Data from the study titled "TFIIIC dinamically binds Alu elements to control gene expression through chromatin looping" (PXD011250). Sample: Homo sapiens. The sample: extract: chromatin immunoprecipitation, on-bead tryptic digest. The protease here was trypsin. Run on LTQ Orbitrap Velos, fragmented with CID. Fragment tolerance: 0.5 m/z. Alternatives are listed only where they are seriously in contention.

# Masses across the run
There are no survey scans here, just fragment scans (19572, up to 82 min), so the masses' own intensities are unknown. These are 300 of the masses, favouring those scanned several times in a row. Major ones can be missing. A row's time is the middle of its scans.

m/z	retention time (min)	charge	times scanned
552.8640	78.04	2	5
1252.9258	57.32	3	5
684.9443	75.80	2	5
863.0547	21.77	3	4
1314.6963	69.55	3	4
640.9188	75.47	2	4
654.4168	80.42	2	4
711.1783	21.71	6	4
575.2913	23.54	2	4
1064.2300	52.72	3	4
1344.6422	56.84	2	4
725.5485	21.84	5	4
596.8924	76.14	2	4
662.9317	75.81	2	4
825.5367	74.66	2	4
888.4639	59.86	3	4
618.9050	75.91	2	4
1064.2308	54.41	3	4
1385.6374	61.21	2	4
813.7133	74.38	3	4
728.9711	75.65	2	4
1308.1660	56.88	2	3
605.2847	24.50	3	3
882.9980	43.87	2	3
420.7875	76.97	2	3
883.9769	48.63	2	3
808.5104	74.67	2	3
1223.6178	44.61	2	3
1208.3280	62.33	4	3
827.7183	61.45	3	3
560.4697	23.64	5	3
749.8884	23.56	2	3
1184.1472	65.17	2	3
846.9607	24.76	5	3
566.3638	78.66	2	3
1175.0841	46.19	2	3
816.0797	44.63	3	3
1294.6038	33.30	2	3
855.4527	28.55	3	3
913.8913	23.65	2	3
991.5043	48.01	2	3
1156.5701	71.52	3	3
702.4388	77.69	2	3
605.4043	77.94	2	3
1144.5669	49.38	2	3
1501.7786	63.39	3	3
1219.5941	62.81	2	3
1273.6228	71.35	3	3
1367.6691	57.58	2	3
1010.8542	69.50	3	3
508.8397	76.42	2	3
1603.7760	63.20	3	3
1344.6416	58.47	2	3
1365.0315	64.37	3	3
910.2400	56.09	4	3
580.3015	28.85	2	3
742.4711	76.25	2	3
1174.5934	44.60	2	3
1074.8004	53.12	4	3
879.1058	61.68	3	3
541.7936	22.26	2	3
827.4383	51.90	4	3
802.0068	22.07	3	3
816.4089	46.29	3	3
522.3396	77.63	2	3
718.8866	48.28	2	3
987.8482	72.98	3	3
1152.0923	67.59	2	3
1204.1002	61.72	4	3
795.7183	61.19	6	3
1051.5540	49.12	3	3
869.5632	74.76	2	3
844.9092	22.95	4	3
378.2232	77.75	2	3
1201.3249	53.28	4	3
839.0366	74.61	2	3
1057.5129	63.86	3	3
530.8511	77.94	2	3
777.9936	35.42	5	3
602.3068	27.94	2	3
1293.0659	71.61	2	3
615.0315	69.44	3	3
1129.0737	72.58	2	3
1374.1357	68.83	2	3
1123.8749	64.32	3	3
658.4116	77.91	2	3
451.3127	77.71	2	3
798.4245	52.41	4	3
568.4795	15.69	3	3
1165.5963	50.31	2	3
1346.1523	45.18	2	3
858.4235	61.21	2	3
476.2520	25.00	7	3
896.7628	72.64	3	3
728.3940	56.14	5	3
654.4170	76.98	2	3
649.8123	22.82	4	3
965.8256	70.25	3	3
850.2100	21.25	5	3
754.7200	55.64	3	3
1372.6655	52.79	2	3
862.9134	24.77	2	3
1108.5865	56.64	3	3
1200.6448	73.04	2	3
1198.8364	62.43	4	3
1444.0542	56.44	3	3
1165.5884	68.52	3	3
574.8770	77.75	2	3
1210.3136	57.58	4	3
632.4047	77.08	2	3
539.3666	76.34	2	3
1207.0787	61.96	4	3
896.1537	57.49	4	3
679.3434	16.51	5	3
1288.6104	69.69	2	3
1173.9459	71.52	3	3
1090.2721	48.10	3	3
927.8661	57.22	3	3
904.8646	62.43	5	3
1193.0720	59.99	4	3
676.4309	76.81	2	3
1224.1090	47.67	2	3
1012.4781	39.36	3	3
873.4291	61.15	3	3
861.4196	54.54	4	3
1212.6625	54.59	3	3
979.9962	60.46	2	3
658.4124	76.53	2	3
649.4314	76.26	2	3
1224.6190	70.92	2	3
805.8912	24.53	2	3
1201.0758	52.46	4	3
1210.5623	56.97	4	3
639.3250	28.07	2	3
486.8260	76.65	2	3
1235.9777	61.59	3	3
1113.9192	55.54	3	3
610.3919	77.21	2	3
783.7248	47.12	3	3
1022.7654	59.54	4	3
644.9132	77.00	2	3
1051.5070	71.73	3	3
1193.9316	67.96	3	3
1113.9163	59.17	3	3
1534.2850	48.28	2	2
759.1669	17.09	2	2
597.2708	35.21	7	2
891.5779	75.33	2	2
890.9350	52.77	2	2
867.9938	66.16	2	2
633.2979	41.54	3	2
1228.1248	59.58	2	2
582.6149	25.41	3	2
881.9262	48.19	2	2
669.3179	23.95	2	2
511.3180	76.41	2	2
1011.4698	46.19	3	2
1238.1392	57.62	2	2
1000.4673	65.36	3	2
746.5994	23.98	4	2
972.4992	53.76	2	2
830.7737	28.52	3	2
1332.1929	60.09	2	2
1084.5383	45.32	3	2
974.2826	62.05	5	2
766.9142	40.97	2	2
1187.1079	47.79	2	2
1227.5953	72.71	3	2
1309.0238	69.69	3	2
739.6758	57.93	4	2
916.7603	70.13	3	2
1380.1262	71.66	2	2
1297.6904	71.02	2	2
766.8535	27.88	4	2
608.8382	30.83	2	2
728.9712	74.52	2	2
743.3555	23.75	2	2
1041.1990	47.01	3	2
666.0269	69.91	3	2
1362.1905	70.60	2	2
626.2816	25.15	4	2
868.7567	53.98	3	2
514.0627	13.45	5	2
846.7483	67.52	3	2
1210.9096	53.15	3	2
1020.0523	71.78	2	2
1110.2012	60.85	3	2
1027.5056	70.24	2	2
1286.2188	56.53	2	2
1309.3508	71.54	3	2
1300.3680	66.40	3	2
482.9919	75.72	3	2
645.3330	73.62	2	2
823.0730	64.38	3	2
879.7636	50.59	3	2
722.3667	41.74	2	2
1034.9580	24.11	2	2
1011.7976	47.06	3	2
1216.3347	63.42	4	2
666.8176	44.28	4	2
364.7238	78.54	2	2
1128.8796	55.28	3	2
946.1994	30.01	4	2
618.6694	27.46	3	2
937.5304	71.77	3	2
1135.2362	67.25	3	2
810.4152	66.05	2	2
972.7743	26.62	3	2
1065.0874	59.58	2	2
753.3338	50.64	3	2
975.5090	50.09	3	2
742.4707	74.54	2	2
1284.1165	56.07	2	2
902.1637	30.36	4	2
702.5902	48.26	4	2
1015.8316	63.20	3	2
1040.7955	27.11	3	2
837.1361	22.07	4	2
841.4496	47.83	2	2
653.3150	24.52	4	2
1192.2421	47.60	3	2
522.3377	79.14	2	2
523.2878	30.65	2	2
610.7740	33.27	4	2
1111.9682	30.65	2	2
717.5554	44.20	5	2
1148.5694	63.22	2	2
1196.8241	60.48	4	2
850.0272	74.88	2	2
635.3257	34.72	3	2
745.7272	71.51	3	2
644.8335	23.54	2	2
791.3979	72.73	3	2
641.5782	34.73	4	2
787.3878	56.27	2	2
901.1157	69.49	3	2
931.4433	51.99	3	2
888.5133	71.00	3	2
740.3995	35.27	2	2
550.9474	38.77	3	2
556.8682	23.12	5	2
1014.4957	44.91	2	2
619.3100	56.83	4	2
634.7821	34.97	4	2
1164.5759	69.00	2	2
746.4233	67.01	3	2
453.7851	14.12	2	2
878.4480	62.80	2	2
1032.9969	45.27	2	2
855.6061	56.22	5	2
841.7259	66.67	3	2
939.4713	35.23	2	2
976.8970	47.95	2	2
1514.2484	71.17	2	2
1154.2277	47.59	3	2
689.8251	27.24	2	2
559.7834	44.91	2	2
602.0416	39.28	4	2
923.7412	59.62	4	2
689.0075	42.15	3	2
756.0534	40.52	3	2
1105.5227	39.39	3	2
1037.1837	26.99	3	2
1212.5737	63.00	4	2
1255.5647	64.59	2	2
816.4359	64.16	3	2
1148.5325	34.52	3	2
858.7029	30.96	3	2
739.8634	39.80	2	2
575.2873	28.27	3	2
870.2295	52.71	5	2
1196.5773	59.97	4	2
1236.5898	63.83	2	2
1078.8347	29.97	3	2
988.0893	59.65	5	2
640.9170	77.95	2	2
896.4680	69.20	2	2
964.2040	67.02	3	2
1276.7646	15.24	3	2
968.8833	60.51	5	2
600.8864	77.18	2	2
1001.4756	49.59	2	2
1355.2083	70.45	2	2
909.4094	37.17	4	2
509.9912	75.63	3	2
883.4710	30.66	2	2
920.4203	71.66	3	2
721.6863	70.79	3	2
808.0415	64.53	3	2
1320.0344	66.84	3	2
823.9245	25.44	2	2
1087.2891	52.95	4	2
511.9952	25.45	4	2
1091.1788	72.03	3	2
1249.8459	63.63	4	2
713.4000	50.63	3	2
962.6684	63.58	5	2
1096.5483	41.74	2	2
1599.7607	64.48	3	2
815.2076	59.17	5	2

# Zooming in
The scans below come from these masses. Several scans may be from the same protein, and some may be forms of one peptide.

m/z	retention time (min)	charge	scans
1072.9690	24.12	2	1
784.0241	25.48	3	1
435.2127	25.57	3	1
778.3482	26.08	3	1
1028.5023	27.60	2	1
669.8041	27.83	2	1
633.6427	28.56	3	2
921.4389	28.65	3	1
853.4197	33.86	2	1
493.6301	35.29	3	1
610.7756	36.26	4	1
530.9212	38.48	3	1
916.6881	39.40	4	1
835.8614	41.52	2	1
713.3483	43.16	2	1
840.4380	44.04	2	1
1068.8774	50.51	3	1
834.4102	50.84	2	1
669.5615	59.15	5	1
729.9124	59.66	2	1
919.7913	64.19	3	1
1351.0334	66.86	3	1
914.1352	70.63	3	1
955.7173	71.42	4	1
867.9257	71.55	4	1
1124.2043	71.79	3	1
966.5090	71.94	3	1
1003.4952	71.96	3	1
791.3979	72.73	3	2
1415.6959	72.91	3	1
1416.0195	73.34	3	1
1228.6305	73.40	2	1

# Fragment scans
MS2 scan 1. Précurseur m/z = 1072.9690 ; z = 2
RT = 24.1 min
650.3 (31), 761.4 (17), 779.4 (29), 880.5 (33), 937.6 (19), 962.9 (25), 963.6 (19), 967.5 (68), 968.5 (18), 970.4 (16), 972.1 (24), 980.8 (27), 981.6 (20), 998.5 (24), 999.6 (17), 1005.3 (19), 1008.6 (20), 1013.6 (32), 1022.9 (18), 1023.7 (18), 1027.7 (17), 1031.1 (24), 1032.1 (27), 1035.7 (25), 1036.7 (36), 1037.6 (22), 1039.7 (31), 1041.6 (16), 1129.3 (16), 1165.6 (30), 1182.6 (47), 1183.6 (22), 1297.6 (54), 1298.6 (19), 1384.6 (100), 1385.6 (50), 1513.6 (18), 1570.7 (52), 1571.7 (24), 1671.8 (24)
Ions assigned:
650.3  y6
761.4  b8
779.4  y7
880.5  y8
937.6  y18²⁺
967.5  y9
968.5  y9 iso1
972.1  y19-H2O²⁺
1182.6  y11
1183.6  y11 iso1
1297.6  y12
1298.6  y12 iso1
1384.6  y13
1385.6  y13 iso1
1513.6  y14
1570.7  y15
1571.7  y15 iso1
1671.8  y16
Match: LASSDTGESDQSSTETDSTVK 99%

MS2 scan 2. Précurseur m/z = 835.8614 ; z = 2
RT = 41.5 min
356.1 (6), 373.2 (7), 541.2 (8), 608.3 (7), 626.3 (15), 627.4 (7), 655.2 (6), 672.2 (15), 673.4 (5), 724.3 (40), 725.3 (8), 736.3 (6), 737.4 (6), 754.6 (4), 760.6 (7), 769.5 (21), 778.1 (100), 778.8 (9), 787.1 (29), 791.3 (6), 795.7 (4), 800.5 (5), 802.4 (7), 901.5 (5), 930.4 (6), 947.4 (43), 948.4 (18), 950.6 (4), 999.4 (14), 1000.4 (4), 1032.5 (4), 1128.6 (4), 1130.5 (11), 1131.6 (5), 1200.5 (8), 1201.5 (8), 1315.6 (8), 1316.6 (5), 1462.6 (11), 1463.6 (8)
Ions assigned:
356.1  b3
373.2  y3
541.2  b5
626.3  y6-H3PO4
655.2  b6-NH3
672.2  b6
673.4  b6 iso1
724.3  y6
725.3  y6 iso1
787.1  precursor-H3PO4²⁺
800.5  y13²⁺
802.4  b7-NH3
901.5  y8-H3PO4
930.4  b8-NH3
947.4  b8
948.4  b8 iso1
999.4  y8
1000.4  y8 iso1
1032.5  y9-H3PO4
1130.5  y9
1200.5  b11-H3PO4
1315.6  y11
1316.6  y11 iso1
1462.6  y12
1463.6  y12 iso1
Match: AHFNAMFQPSS[Phospho]PTR 95%

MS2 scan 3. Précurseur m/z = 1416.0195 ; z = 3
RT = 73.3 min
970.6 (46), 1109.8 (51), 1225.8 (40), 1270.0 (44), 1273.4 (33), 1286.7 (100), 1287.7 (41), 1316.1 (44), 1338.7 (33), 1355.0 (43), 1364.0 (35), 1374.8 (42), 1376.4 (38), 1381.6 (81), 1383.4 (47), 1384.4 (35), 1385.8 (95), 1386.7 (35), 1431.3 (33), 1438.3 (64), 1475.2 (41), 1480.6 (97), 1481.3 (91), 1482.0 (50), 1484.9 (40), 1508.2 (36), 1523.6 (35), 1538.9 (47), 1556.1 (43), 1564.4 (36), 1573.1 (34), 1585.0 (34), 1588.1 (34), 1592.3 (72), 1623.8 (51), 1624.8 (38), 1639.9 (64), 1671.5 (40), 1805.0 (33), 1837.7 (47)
Ions assigned:
970.6  y9
1109.8  y21²⁺
1273.4  y24²⁺
1286.7  y12
1287.7  y12 iso1
1355.0  y25²⁺
1381.6  b26²⁺
1385.8  y13
1386.7  y13 iso1
1431.3  b27²⁺
1480.6  b28²⁺
1484.9  y14
1538.9  b15
1837.7  y34²⁺
Match: VTDADAPNTPAWEAVYTILNDDGGQFVVTTNPVNN[Deamidated]DGILK 25%; alternatively VTDADAPNTPAWEAVYTILNDDGGQFVVTTNPVN[Deamidated]NDGILK 25%
The fragments leave the site open.

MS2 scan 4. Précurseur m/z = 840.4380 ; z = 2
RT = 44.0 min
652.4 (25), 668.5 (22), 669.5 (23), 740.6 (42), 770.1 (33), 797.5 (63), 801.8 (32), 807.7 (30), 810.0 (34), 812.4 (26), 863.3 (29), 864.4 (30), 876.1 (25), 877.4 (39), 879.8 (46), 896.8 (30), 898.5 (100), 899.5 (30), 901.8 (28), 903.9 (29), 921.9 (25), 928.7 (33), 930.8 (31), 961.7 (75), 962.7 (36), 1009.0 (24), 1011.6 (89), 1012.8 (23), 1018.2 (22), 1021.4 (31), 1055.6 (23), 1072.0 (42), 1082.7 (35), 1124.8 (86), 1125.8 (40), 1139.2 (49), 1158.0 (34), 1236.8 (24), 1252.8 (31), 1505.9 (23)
Ions assigned:
652.4  b6-NH3
668.5  y5
669.5  b6
740.6  y12²⁺
797.5  y6
898.5  y7
899.5  y7 iso1
1011.6  y8
1012.8  y8 iso1
1124.8  y9
1125.8  y9 iso1
1252.8  y10
1505.9  b13
Match: AENLQLLTENELHR 99%

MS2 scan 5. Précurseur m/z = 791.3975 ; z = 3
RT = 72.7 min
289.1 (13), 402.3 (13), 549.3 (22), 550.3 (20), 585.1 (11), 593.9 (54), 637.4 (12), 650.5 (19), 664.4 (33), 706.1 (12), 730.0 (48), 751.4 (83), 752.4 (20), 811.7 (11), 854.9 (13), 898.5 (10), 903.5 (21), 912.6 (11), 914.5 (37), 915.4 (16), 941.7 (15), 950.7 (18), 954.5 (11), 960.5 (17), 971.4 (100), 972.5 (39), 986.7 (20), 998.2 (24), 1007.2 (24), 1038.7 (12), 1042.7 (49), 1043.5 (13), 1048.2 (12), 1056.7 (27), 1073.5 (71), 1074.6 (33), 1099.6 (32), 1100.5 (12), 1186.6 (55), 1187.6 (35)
Ions assigned:
289.1  y2
402.3  y3
549.3  y4
593.9  y10²⁺ or b11²⁺
637.4  b12²⁺
650.5  y11²⁺
664.4  y5
730.0  b14²⁺
751.4  y6
752.4  y6 iso1
811.7  b15²⁺
854.9  b16²⁺
903.5  b8
912.6  b17²⁺
914.5  y7
915.4  y7 iso1
950.7  y17²⁺
954.5  y8-NH3
960.5  b9
971.4  y8
972.5  y8 iso1
998.2  y18-H2O²⁺
1007.2  y18²⁺
1042.7  b19²⁺
1056.7  y19²⁺
1073.5  b10
1074.6  b10 iso1
1099.6  y9 or b20²⁺
1186.6  b11 or y10
Match: FLVLDEADGLLSQGYSDFINR 99%

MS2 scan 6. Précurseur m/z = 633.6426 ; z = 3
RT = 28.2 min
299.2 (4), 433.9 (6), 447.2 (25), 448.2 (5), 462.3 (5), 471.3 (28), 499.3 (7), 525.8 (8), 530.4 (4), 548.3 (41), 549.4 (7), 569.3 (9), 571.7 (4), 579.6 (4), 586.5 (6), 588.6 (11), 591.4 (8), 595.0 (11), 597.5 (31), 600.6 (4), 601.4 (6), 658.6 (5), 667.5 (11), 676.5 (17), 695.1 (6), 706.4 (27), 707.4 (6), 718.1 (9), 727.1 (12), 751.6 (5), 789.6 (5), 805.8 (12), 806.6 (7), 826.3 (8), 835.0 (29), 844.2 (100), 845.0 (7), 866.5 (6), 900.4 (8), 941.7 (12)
Ions assigned:
433.9  y8²⁺
447.2  y4
448.2  y4 iso1
530.4  y5-H2O
548.3  y5
549.4  y5 iso1
569.3  y11²⁺
597.5  b12²⁺
667.5  b14-H2O²⁺
676.5  b14²⁺
695.1  y14²⁺
706.4  y7
707.4  y7 iso1
718.1  b15-H2O²⁺
727.1  b15²⁺
751.6  y15²⁺
805.8  b17²⁺
835.0  y17-H2O²⁺
844.2  y17²⁺
866.5  y8
900.4  y18²⁺
Match: VLGQLHGGPSSC[Carbamidomethyl]SATGTNR 99%

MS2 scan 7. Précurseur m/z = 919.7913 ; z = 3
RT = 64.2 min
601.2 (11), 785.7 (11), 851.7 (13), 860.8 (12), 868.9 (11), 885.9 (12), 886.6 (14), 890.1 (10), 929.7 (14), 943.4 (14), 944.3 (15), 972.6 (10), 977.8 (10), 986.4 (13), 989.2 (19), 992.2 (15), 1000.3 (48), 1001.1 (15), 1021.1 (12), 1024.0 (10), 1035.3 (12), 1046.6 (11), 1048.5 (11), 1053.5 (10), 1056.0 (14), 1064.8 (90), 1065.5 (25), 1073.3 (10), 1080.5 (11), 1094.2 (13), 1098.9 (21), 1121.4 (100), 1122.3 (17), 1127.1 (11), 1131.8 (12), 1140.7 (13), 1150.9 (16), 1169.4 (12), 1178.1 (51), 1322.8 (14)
Ions assigned:
601.2  y5
785.7  y13²⁺ or y20³⁺
886.6  y15²⁺
944.3  y16²⁺
986.4  b9
1000.3  y17²⁺
1064.8  y18²⁺
1121.4  y19²⁺
1178.1  y20²⁺
1322.8  y23²⁺
Match: ITGMLLEIDN[Deamidated]SELLHM[Oxidation]LESPESLR 60%

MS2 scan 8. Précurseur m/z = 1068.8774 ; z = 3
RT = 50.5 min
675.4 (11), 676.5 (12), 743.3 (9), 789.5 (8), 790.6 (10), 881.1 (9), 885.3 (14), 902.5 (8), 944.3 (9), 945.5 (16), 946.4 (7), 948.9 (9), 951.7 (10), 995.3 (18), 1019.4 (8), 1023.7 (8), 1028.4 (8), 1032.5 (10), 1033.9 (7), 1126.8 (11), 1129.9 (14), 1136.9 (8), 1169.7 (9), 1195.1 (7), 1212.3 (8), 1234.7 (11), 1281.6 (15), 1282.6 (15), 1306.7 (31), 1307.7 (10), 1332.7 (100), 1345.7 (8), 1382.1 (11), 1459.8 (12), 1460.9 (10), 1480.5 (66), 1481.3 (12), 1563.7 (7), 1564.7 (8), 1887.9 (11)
Ions assigned:
743.3  b6
885.3  b15²⁺
945.5  b8
946.4  b8 iso1
948.9  b16²⁺ or b25³⁺
951.7  y9
1032.5  b9
1126.8  b19²⁺
1129.9  y20²⁺
1306.7  y12
1307.7  y12 iso1
1459.8  y26²⁺
1480.5  b26²⁺
1563.7  y14
1564.7  y14 iso1
Match: RKLDDDSDSPSFFEEKPEEPVVLALDPK with an M+2 precursor 90%

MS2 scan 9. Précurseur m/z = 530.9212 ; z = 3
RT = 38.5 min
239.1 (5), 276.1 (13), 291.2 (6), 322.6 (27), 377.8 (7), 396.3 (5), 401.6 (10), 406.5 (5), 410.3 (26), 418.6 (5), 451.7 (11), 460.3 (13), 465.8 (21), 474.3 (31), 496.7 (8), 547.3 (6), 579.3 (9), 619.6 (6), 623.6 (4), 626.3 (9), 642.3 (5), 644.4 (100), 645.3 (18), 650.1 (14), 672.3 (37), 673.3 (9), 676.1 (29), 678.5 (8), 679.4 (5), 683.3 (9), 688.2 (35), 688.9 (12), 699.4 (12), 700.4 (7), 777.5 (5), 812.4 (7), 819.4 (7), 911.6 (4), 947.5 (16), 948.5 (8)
Relative to scan 2, this peptide measures about 79.97 Da lighter. Shared peaks include that scan's b6 and b8. Moved by the same mass: scan 2's y6 to 644.4.
Ions assigned:
276.1  y2
322.6  y6²⁺
377.8  y7-H2O²⁺
410.3  b7²⁺
460.3  y4
474.3  b8²⁺
547.3  y5
626.3  y6-H2O
644.4  y6
645.3  y6 iso1
672.3  b6
673.3  b6 iso1
683.3  y12-NH3²⁺ or y12-H2O²⁺
819.4  b7
947.5  b8
948.5  b8 iso1
Match: AHFNAMFQPSSPTR 90%

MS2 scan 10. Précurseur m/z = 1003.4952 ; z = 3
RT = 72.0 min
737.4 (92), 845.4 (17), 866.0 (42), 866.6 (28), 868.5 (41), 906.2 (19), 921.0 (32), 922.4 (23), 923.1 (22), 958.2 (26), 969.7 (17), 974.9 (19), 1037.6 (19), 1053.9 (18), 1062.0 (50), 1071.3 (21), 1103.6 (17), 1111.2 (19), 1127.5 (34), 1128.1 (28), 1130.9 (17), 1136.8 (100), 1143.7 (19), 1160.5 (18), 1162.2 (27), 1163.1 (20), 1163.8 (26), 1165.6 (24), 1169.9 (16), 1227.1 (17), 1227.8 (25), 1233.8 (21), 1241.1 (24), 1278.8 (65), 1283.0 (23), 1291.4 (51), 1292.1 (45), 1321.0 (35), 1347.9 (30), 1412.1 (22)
Ions assigned:
737.4  y7
866.0  y16²⁺
868.5  y8
922.4  y17²⁺
1037.6  b9
1062.0  b19-H2O²⁺
1071.3  b19²⁺
1103.6  y20²⁺
1127.5  b20-H2O²⁺
1136.8  b20²⁺
1165.6  b10
1241.1  y22²⁺
1278.8  b11
1321.0  b24²⁺
Match: DLLSVFQAYQLPADDYTSLMPVGDPPR 90%

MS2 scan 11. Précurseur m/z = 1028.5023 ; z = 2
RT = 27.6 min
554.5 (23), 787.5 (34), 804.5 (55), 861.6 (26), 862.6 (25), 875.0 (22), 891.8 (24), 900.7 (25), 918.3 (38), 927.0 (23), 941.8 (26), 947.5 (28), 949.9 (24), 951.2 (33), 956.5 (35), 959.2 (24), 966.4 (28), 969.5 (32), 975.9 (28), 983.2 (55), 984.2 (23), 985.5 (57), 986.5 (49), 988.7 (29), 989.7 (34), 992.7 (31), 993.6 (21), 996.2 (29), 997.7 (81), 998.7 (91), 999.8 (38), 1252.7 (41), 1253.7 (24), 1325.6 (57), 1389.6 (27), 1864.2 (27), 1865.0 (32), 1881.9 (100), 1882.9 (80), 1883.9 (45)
Ions assigned:
554.5  b5
787.5  b7-NH3
804.5  b7
861.6  b8
900.7  b9-H2O or y18²⁺
918.3  b9
941.8  b19²⁺ or y19-H2O²⁺
1252.7  y13
1253.7  y13 iso1
1389.6  y14
1881.9  b19
1882.9  b19 iso1
Match: RVLGQLHGGPSSC[Carbamidomethyl]SATGTN[Deamidated]R 90%

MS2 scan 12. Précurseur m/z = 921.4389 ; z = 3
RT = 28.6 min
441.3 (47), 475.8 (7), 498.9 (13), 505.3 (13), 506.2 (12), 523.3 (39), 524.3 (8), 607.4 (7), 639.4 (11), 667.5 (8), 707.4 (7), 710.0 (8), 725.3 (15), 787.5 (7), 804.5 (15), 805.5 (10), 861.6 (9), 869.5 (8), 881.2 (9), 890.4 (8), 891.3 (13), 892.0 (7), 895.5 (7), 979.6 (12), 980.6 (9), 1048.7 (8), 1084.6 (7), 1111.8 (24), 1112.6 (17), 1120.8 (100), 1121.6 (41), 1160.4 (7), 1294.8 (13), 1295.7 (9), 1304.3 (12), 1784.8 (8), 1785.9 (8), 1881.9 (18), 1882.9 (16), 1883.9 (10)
Relative to scan 11, the neutral mass is about 706.30 Da heavier. Shared peaks include that scan's b7, b8 and b19.
Ions assigned:
441.3  y7²⁺
498.9  y8²⁺
505.3  y4-H2O
523.3  y4
524.3  y4 iso1
639.4  a6
667.5  b6
710.0  b14-H2O²⁺
725.3  y6
804.5  b7
805.5  b7 iso1
861.6  b8
869.5  y25³⁺
881.2  y7
890.4  a9
1048.7  y20²⁺
1084.6  b11-H2O
1111.8  b22-H2O²⁺
1120.8  b22²⁺
1294.8  b25²⁺ or y25-H2O²⁺
1881.9  b19
1882.9  b19 iso1
Match: RVLGQLHGGPSSC[Carbamidomethyl]SATGTN[Deamidated]RSDQYGR 80%

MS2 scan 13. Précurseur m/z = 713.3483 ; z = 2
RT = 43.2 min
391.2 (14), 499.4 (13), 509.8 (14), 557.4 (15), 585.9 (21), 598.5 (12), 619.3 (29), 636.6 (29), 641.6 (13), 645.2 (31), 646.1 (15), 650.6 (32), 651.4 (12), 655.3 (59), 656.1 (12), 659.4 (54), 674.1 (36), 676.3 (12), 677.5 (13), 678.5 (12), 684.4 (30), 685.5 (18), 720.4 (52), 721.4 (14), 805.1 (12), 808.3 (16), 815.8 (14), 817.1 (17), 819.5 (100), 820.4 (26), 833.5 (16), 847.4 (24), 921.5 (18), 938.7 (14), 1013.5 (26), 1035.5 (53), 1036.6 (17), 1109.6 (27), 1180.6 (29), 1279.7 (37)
Ions assigned:
391.2  y3
619.3  b4 or y5
720.4  y6
721.4  y6 iso1
921.5  b7
1035.5  b8
1036.6  b8 iso1
1279.7  b10
Match: WREFSTNNPFK 99%

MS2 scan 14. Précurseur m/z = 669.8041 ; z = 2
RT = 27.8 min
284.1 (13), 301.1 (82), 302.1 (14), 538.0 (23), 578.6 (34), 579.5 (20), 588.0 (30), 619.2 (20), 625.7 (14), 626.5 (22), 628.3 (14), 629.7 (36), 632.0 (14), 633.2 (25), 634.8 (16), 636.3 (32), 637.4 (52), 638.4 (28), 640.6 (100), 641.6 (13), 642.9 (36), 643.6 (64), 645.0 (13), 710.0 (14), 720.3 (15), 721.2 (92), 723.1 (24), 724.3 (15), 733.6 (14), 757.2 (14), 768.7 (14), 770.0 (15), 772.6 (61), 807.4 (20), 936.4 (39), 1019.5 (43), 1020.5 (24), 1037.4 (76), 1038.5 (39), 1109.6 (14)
Ions assigned: none made
Match: unassigned

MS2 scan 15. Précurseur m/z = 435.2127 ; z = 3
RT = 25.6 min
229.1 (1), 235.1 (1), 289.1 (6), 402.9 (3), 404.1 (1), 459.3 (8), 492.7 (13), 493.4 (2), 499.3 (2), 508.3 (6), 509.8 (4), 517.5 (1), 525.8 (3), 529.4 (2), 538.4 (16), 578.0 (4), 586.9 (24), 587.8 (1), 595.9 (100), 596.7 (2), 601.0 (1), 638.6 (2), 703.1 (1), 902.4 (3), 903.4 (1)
Ions assigned:
229.1  b2
289.1  y2
402.9  y6²⁺
459.3  y7²⁺
499.3  b9-H2O²⁺
508.3  b9²⁺
509.8  y8²⁺
529.4  y9-H2O²⁺
538.4  y9²⁺
586.9  y10-H2O²⁺
595.9  y10²⁺
Match: LN[Deamidated]GTLREDDNR 90%

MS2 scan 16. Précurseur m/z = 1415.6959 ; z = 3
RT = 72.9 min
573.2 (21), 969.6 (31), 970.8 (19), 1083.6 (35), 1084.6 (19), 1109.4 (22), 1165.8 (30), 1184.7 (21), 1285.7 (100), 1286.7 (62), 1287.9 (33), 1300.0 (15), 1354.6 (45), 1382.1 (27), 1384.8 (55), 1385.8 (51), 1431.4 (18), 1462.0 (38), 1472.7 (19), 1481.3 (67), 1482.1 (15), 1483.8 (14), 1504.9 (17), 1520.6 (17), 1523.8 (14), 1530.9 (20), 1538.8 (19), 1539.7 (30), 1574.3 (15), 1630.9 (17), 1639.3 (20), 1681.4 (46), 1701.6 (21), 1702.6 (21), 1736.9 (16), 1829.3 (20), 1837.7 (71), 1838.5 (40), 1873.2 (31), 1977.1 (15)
Ions assigned:
573.2  b6
969.6  y9
1083.6  y10
1084.6  y10 iso1
1109.4  y21²⁺
1165.8  y22²⁺
1184.7  y11
1285.7  y12
1286.7  y12 iso1
1354.6  y25²⁺
1384.8  y13
1385.8  y13 iso1
1431.4  b27²⁺
1483.8  y14
1538.8  b15
1630.9  y15
1736.9  b33²⁺
Match: VTDADAPNTPAWEAVYTILNDDGGQFVVTTNPVNNDGILK 90%

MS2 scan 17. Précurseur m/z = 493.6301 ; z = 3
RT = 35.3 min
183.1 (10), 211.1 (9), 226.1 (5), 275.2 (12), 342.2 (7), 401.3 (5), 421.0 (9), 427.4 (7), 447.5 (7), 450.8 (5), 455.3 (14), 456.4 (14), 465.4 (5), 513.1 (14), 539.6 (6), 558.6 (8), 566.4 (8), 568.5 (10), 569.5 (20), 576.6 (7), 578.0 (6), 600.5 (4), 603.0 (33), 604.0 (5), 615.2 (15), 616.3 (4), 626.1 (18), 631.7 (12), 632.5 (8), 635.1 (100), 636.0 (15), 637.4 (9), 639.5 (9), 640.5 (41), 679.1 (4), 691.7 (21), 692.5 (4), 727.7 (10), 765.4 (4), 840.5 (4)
Ions assigned:
183.1  a2
211.1  b2
275.2  y2
342.2  b3
421.0  y7²⁺
427.4  a4
455.3  b4
456.4  y8²⁺
513.1  y9²⁺
568.5  b5
569.5  y10²⁺
603.0  b11²⁺
615.2  y5
616.3  y5 iso1
626.1  y11-H2O²⁺
635.1  y11²⁺
639.5  b6
691.7  y12²⁺
840.5  y7
Match: PLMLIAPKPQDKK 99%

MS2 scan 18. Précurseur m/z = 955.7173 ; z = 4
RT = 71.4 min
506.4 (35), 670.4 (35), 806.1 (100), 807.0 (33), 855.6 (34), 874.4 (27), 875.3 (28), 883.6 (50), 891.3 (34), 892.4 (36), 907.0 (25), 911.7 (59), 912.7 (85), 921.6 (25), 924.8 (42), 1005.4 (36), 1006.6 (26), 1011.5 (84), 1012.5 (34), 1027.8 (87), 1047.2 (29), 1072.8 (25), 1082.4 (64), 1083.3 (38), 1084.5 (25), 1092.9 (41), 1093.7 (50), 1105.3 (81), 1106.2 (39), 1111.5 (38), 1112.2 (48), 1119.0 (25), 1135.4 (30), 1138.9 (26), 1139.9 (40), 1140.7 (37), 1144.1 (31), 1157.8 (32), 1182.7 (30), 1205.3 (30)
Ions assigned:
506.4  y8²⁺
874.4  b8-NH3
891.3  b8
1005.4  b9
1011.5  y8
1012.5  y8 iso1
1027.8  y18²⁺
1092.9  y19²⁺
1105.3  b20²⁺
1182.7  y10
Match: SMMQTLAQNPDFAAQMMVNVPLFAGNPQLQEQLR with an M+1 precursor 45%; alternatively SMMQTLAQNPDFAAQMMVN[Deamidated]VPLFAGNPQLQEQLR 15%; alternatively SMMQTLAQN[Deamidated]PDFAAQMMVNVPLFAGNPQLQEQLR 5%; alternatively SMMQ[Deamidated]TLAQNPDFAAQMMVNVPLFAGNPQLQEQLR 5%

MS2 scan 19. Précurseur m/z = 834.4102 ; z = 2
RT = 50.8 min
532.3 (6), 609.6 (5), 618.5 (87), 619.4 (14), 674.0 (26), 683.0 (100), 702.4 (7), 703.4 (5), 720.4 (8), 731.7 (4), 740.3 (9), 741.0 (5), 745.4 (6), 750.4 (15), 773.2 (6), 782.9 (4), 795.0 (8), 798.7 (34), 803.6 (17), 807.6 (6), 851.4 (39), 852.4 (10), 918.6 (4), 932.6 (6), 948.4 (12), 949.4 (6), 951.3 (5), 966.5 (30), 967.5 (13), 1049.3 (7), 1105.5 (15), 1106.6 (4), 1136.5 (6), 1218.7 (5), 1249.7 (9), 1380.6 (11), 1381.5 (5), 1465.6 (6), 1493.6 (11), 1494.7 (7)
Ions assigned:
532.3  y4
618.5  y10²⁺
619.4  y5
674.0  y11-H2O²⁺
683.0  y11²⁺
702.4  b6
740.3  y12²⁺
750.4  y6
851.4  y7
852.4  y7 iso1
918.6  b8
948.4  y8-H2O
966.5  y8
967.5  y8 iso1
1049.3  b9
1105.5  y9-NH3
1106.6  y9-NH3 iso1
1136.5  b10
1218.7  y10-NH3
1249.7  b11
1380.6  b12
1381.5  b12 iso1
1465.6  a13
1493.6  b13
1494.7  b13 iso1
Match: TSDELRDTMSLMIR 99%

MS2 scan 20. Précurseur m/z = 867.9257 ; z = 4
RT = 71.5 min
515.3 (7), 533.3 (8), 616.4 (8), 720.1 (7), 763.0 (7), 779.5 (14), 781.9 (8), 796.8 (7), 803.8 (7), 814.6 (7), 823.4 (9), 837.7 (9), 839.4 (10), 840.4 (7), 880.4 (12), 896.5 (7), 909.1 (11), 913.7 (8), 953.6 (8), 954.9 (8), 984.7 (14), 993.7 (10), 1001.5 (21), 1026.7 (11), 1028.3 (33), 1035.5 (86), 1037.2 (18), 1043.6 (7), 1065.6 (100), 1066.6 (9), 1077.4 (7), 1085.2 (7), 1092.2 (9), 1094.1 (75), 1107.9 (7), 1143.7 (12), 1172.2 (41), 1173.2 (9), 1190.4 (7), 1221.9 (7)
Ions assigned:
781.9  y23³⁺
896.5  b9-H2O
1001.5  y18²⁺
1028.3  y30³⁺ or y19-H2O²⁺
1037.2  y19²⁺
1065.6  y20²⁺
1085.2  y21-H2O²⁺
1094.1  y21²⁺
1143.7  y22²⁺
1172.2  y23²⁺
1221.9  y24²⁺
Match: ASN[Deamidated]LPMSVIIVGVGGADFEAMEQLDADGGPLHTR 35%

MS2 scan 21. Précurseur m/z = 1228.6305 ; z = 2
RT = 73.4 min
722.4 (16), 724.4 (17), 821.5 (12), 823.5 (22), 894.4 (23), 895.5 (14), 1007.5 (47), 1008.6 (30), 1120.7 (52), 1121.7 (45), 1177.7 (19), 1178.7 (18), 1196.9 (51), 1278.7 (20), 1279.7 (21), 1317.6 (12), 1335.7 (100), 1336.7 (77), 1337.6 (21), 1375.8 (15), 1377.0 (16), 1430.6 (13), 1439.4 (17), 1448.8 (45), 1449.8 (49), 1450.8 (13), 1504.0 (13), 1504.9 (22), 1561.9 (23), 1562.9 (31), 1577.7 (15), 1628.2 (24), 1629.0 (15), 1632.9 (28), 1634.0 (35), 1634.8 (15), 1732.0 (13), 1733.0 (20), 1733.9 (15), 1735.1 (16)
Ions assigned:
722.4  y6
724.4  b7
821.5  y7
823.5  b8
894.4  b9
895.5  b9 iso1
1007.5  b10
1008.6  b10 iso1
1120.7  b11
1121.7  b11 iso1
1177.7  b12 or y10
1278.7  y11
1317.6  y12-H2O
1335.7  y12
1336.7  y12 iso1
1448.8  y13
1449.8  y13 iso1
1561.9  y14
1632.9  y15
1732.0  y16
Match: GHMLADVVAIIGTQDIVFGEVDR with an M+1 precursor 50%; alternatively GHMLADVVAIIGTQ[Deamidated]DIVFGEVDR 25%
The extra dalton could be deamidation or an isotope peak.

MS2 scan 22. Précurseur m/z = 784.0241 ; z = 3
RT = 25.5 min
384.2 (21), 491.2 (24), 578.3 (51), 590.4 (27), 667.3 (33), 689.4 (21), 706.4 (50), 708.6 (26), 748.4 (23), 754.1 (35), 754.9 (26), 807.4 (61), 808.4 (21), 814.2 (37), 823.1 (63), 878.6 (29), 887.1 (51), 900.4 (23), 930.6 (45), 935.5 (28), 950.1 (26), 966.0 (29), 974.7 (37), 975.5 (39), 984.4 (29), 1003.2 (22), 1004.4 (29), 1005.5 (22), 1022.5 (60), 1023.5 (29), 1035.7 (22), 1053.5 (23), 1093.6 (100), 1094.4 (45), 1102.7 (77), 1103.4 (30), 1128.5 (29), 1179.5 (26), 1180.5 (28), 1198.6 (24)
Ions assigned:
384.2  b4
491.2  y5
578.3  y6
590.4  b14-H2O²⁺
706.4  y7
708.6  b16²⁺
807.4  y8
808.4  y8 iso1
823.1  b18²⁺
887.1  b19²⁺
930.6  b20²⁺
935.5  y9
950.1  b21-H2O²⁺
984.4  y21²⁺
1004.4  y10-H2O
1005.5  y10-H2O iso1
1022.5  y10
1023.5  y10 iso1
1053.5  b12
1093.6  b24-H2O²⁺
1102.7  b24²⁺
1179.5  b14-H2O
Match: APNTPASGANGDGSMSQTQSGSTVK 90%

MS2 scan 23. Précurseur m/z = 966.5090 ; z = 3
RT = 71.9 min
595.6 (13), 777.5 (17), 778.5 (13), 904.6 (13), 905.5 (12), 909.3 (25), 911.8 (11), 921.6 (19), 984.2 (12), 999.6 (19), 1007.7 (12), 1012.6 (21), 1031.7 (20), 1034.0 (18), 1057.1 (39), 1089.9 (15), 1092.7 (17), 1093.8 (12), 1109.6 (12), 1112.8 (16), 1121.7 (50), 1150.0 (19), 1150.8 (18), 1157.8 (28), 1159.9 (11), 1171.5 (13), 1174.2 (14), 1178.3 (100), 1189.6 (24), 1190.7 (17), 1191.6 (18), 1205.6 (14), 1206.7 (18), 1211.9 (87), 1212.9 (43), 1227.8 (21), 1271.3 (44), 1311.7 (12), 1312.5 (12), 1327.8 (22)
Ions assigned:
921.6  y18²⁺
999.6  y20²⁺
1057.1  y21²⁺
1121.7  y22²⁺
1171.5  b11
1178.3  y23²⁺
1227.8  y24²⁺
1271.3  y25²⁺
1327.8  y26²⁺
Match: DQLSVLEN[Deamidated]GVDIVVGTPGRLDDLVSTGK 40%

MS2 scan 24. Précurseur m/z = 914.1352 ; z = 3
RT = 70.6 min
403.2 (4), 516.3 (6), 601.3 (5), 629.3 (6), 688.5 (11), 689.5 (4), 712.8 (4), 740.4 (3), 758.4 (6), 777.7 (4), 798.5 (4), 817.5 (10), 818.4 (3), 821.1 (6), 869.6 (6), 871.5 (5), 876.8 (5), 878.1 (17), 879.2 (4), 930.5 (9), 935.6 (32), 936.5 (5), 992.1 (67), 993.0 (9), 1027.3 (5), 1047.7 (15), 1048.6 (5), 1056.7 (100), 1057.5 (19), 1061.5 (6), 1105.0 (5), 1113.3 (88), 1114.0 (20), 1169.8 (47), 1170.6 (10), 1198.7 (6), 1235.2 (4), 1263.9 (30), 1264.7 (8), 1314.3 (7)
Ions assigned:
403.2  b4
516.3  b5
601.3  y5
629.3  b6
688.5  y6
689.5  y6 iso1
712.8  y12²⁺
740.4  b7-H2O
758.4  b7
817.5  y7
818.4  y7 iso1
821.1  y14²⁺
871.5  b8
878.1  y15²⁺
930.5  y8
935.6  y16²⁺
992.1  y17²⁺
1027.3  b18²⁺
1047.7  y18-H2O²⁺
1056.7  y18²⁺
1061.5  y9
1113.3  y19²⁺
1169.8  y20²⁺
1198.7  y10
1235.2  y21²⁺
1263.9  y22²⁺
1314.3  y23²⁺
Match: ITGMLLEIDNSELLHMLESPESLR 99%

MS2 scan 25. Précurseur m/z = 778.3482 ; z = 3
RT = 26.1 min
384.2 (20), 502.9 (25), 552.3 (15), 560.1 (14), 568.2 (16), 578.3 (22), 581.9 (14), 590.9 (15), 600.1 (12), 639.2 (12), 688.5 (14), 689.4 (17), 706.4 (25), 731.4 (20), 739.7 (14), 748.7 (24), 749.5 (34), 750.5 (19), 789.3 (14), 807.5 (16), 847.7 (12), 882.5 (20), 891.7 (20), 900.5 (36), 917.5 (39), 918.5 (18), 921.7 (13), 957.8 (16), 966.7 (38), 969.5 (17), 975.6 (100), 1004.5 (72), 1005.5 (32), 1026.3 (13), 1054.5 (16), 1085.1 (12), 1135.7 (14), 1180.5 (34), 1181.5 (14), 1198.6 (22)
Ions assigned: none made
Match: not identified

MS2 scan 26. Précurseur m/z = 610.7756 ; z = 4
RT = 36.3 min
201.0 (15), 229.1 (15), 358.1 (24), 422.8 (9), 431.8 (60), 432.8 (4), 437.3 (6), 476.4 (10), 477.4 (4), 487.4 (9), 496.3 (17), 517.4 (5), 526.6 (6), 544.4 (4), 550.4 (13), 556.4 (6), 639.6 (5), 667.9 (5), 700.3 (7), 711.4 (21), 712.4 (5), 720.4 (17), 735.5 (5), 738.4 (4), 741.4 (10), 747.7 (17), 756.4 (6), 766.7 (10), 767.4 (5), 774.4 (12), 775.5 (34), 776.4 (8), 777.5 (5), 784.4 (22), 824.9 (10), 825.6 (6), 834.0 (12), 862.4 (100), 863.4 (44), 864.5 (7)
Ions assigned:
201.0  a2
229.1  b2
358.1  b3
517.4  y11-H2O²⁺
526.6  y11²⁺
767.4  y15²⁺
Match: DLEPDYSSYMTSSTSSIGGISSR 90%

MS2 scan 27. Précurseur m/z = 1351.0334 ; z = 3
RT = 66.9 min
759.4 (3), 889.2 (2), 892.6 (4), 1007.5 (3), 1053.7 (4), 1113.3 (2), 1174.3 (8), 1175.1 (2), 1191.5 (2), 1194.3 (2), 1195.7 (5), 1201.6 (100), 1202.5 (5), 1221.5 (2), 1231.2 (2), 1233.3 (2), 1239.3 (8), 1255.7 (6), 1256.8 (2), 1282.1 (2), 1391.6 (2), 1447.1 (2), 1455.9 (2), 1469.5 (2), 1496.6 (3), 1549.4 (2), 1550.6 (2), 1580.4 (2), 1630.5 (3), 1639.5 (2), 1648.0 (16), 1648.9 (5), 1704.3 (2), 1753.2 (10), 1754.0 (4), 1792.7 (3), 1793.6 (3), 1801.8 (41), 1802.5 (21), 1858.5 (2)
Ions assigned:
892.6  y8
1007.5  y9
1174.3  y21²⁺
1201.6  y33³⁺
1239.3  y34³⁺
1455.9  y26²⁺
1648.0  y30²⁺
1753.2  y32²⁺
1801.8  y33²⁺
Match: STFLPPLPTSVQNLAHPPEVVLTDFQTLDGSQYNPVK with an M+1 precursor 70%; alternatively STFLPPLPTSVQNLAHPPEVVLTDFQ[Deamidated]TLDGSQYNPVK 10%

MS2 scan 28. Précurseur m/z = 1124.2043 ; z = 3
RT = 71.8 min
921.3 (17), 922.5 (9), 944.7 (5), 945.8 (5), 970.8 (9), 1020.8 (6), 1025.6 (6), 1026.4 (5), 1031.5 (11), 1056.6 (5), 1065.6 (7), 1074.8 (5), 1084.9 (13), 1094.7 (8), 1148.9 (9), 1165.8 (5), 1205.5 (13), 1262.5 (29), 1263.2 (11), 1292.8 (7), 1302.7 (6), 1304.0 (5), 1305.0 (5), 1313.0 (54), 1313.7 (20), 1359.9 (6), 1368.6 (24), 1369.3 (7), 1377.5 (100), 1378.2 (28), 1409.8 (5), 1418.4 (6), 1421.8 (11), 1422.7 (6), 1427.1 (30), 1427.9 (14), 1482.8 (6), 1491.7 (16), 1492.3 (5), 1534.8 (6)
Ions assigned:
921.3  y16²⁺
970.8  y17²⁺
1084.9  y19²⁺
1148.9  y20²⁺
1165.8  y11
1205.5  y21²⁺
1262.5  y22²⁺
1302.7  y12
1313.0  y23²⁺
1377.5  y24²⁺
1427.1  y25²⁺
1491.7  y26²⁺
Match: EMQEVETNLQ[Deamidated]EVVFDYLHATAYQNTALGR 20%; alternatively EMQEVETNLQEVVFDYLHATAYQN[Deamidated]TALGR 15%; alternatively EMQEVETN[Deamidated]LQEVVFDYLHATAYQNTALGR 10%
The fragments leave the site open.

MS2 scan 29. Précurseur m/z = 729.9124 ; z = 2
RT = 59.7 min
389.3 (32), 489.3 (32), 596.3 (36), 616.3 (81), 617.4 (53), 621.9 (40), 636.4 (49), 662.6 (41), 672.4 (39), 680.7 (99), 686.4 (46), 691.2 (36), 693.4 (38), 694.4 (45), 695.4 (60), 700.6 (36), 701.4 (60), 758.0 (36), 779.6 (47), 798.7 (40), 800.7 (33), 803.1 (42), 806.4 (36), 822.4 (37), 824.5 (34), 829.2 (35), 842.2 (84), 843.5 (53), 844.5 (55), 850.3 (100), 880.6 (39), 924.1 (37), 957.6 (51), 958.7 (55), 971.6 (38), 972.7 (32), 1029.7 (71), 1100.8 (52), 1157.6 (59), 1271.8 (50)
Ions assigned:
389.3  b3
616.3  y5
843.5  b7
971.6  b8
Match: M[Oxidation]IQHAVFKELVK 45%

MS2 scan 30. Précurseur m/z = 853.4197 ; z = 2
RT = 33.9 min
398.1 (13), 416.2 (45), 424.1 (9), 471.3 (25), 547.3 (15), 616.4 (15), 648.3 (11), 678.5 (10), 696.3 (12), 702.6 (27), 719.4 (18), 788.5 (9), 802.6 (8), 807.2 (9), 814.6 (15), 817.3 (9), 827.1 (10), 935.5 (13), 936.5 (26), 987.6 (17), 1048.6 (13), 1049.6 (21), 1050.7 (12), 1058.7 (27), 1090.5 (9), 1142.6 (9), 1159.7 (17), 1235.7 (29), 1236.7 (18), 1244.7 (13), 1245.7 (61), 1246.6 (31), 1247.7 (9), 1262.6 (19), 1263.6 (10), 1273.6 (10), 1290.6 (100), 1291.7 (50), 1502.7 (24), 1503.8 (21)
Ions assigned:
416.2  y4
471.3  b4
547.3  y5
648.3  y6
678.5  b6-H2O
696.3  b6
719.4  y7
987.6  b8
1058.7  b9
1142.6  b10-NH3
1159.7  b10
1235.7  y11
1236.7  y11 iso1
1273.6  b11-NH3
1290.6  b11
1291.7  b11 iso1
1502.7  b13
1503.8  b13 iso1
Match: RNSLPQYQATMPDGK 99%

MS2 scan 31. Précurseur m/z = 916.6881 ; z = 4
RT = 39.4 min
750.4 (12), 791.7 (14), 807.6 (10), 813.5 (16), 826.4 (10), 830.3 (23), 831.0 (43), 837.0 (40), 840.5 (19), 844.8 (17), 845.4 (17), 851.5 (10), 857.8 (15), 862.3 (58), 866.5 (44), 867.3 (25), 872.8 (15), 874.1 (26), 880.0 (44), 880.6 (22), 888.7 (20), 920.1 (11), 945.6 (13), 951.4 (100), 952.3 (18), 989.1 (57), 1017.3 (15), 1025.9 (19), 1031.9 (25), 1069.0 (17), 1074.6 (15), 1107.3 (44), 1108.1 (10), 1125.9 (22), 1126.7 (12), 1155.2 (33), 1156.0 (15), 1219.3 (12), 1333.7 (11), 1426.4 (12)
Ions assigned:
837.0  y24³⁺
844.8  b17²⁺
851.5  y7
866.5  b26³⁺
880.0  y25³⁺
920.1  y17²⁺
951.4  y27³⁺
1107.3  y31³⁺
1155.2  y33³⁺
1219.3  y23²⁺
1426.4  y27²⁺
Match: LSSGPEQITLEASSTEGHPGAPSPQHTDQTEAFQK with an M+1 precursor 75%

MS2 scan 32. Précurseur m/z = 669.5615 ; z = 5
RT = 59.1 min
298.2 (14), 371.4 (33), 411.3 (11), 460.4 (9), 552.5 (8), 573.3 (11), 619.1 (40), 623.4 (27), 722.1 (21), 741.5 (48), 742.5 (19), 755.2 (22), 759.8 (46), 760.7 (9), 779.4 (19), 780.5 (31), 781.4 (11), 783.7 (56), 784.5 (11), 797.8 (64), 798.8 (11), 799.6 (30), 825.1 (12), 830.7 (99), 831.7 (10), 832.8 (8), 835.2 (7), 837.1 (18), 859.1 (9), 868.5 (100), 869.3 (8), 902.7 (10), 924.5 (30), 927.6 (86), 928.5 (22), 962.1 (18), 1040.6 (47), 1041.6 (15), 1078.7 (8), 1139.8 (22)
Ions assigned:
298.2  a3
371.4  y7²⁺
460.4  y4
573.3  y5
741.5  y7
742.5  y7 iso1
755.2  b20³⁺
830.7  b22³⁺
868.5  b23³⁺
924.5  b25³⁺
962.1  b26³⁺
Match: VLLSLEHGLWAPNLHFHSPNPEIPALLDGR with an M+1 precursor 30%

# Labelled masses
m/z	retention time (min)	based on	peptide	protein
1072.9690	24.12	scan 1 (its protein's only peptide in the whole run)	LASSDTGESDQSSTETDSTVK	TTC28 (rests on one peptide)
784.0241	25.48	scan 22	APNTPASGANGDGSMSQTQSGSTVK	Protease 1 (P15636) of Achromobacter lyticus, a contaminant
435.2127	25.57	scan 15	LN[Deamidated]GTLREDDNR	SF1
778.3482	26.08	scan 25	no label	-
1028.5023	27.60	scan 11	RVLGQLHGGPSSC[Carbamidomethyl]SATGTN[Deamidated]R	Protease 1 (P15636) of Achromobacter lyticus, a contaminant
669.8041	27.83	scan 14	no label	-
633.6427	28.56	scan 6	VLGQLHGGPSSC[Carbamidomethyl]SATGTNR	Protease 1 (P15636) of Achromobacter lyticus, a contaminant
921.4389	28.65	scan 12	RVLGQLHGGPSSC[Carbamidomethyl]SATGTN[Deamidated]RSDQYGR (uncertain)	Protease 1 (P15636) of Achromobacter lyticus, a contaminant, if the peptide is right
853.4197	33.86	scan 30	RNSLPQYQATMPDGK	ZMYM2
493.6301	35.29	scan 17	PLMLIAPKPQDKK	ADNP
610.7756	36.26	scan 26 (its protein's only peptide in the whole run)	DLEPDYSSYMTSSTSSIGGISSR	PCLO (rests on one peptide)
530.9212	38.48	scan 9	AHFNAMFQPSSPTR	GTF3C2
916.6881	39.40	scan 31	LSSGPEQITLEASSTEGHPGAPSPQHTDQTEAFQK with an M+1 precursor (uncertain)	PDXDC1, if the peptide is right
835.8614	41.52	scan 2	AHFNAMFQPSS[Phospho]PTR	GTF3C2
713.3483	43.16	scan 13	WREFSTNNPFK	CHD4
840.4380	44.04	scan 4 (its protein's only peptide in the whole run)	AENLQLLTENELHR	HEXIM1 (rests on one peptide)
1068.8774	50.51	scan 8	RKLDDDSDSPSFFEEKPEEPVVLALDPK with an M+2 precursor	ADNP
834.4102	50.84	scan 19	TSDELRDTMSLMIR	GTF3C5
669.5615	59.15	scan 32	VLLSLEHGLWAPNLHFHSPNPEIPALLDGR with an M+1 precursor (only a guess)	FASN, if the peptide is right
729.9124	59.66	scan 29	M[Oxidation]IQHAVFKELVK (only a guess)	SRP54, if the peptide is right
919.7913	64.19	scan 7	ITGMLLEIDN[Deamidated]SELLHM[Oxidation]LESPESLR (uncertain)	PABPC1 (or a close relative), if the peptide is right
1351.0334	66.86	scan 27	STFLPPLPTSVQNLAHPPEVVLTDFQTLDGSQYNPVK with an M+1 precursor (uncertain)	COASY, if the peptide is right
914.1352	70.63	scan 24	ITGMLLEIDNSELLHMLESPESLR	PABPC1 (or a close relative)
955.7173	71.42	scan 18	SMMQTLAQNPDFAAQMMVNVPLFAGNPQLQEQLR with an M+1 precursor (only a guess)	UBQLN4, if the peptide is right
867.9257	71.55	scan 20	ASN[Deamidated]LPMSVIIVGVGGADFEAMEQLDADGGPLHTR (only a guess)	CPNE1, if the peptide is right
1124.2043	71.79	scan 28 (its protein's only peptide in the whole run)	EMQEVETNLQ[Deamidated]EVVFDYLHATAYQNTALGR (only a guess)	PMPCB, if the peptide is right (rests on one peptide)
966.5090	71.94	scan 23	DQLSVLEN[Deamidated]GVDIVVGTPGRLDDLVSTGK (only a guess)	DDX1, if the peptide is right
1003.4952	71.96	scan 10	DLLSVFQAYQLPADDYTSLMPVGDPPR	ESRP2
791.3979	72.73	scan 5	FLVLDEADGLLSQGYSDFINR	DDX1
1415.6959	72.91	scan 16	VTDADAPNTPAWEAVYTILNDDGGQFVVTTNPVNNDGILK	CDH1
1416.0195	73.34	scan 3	VTDADAPNTPAWEAVYTILNDDGGQFVVTTNPVNN[Deamidated]DGILK (only a guess)	CDH1, if the peptide is right
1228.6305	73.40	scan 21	GHMLADVVAIIGTQDIVFGEVDR with an M+1 precursor (uncertain)	NDUFS2, if the peptide is right

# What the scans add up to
- Scans 6, 11 and 22: 3 peptides of Protease 1 (P15636, Achromobacter lyticus), a common contaminant. These scans cover residues 287-311 and 409-428 of its 653 residues. Scan 12 may belong here too.
- Scans 8 and 17: 2 peptides of Activity-dependent neuroprotector homeobox protein (ADNP, Q9H2P0). These scans cover residues 267-279 and 730-757 of its 1102 residues.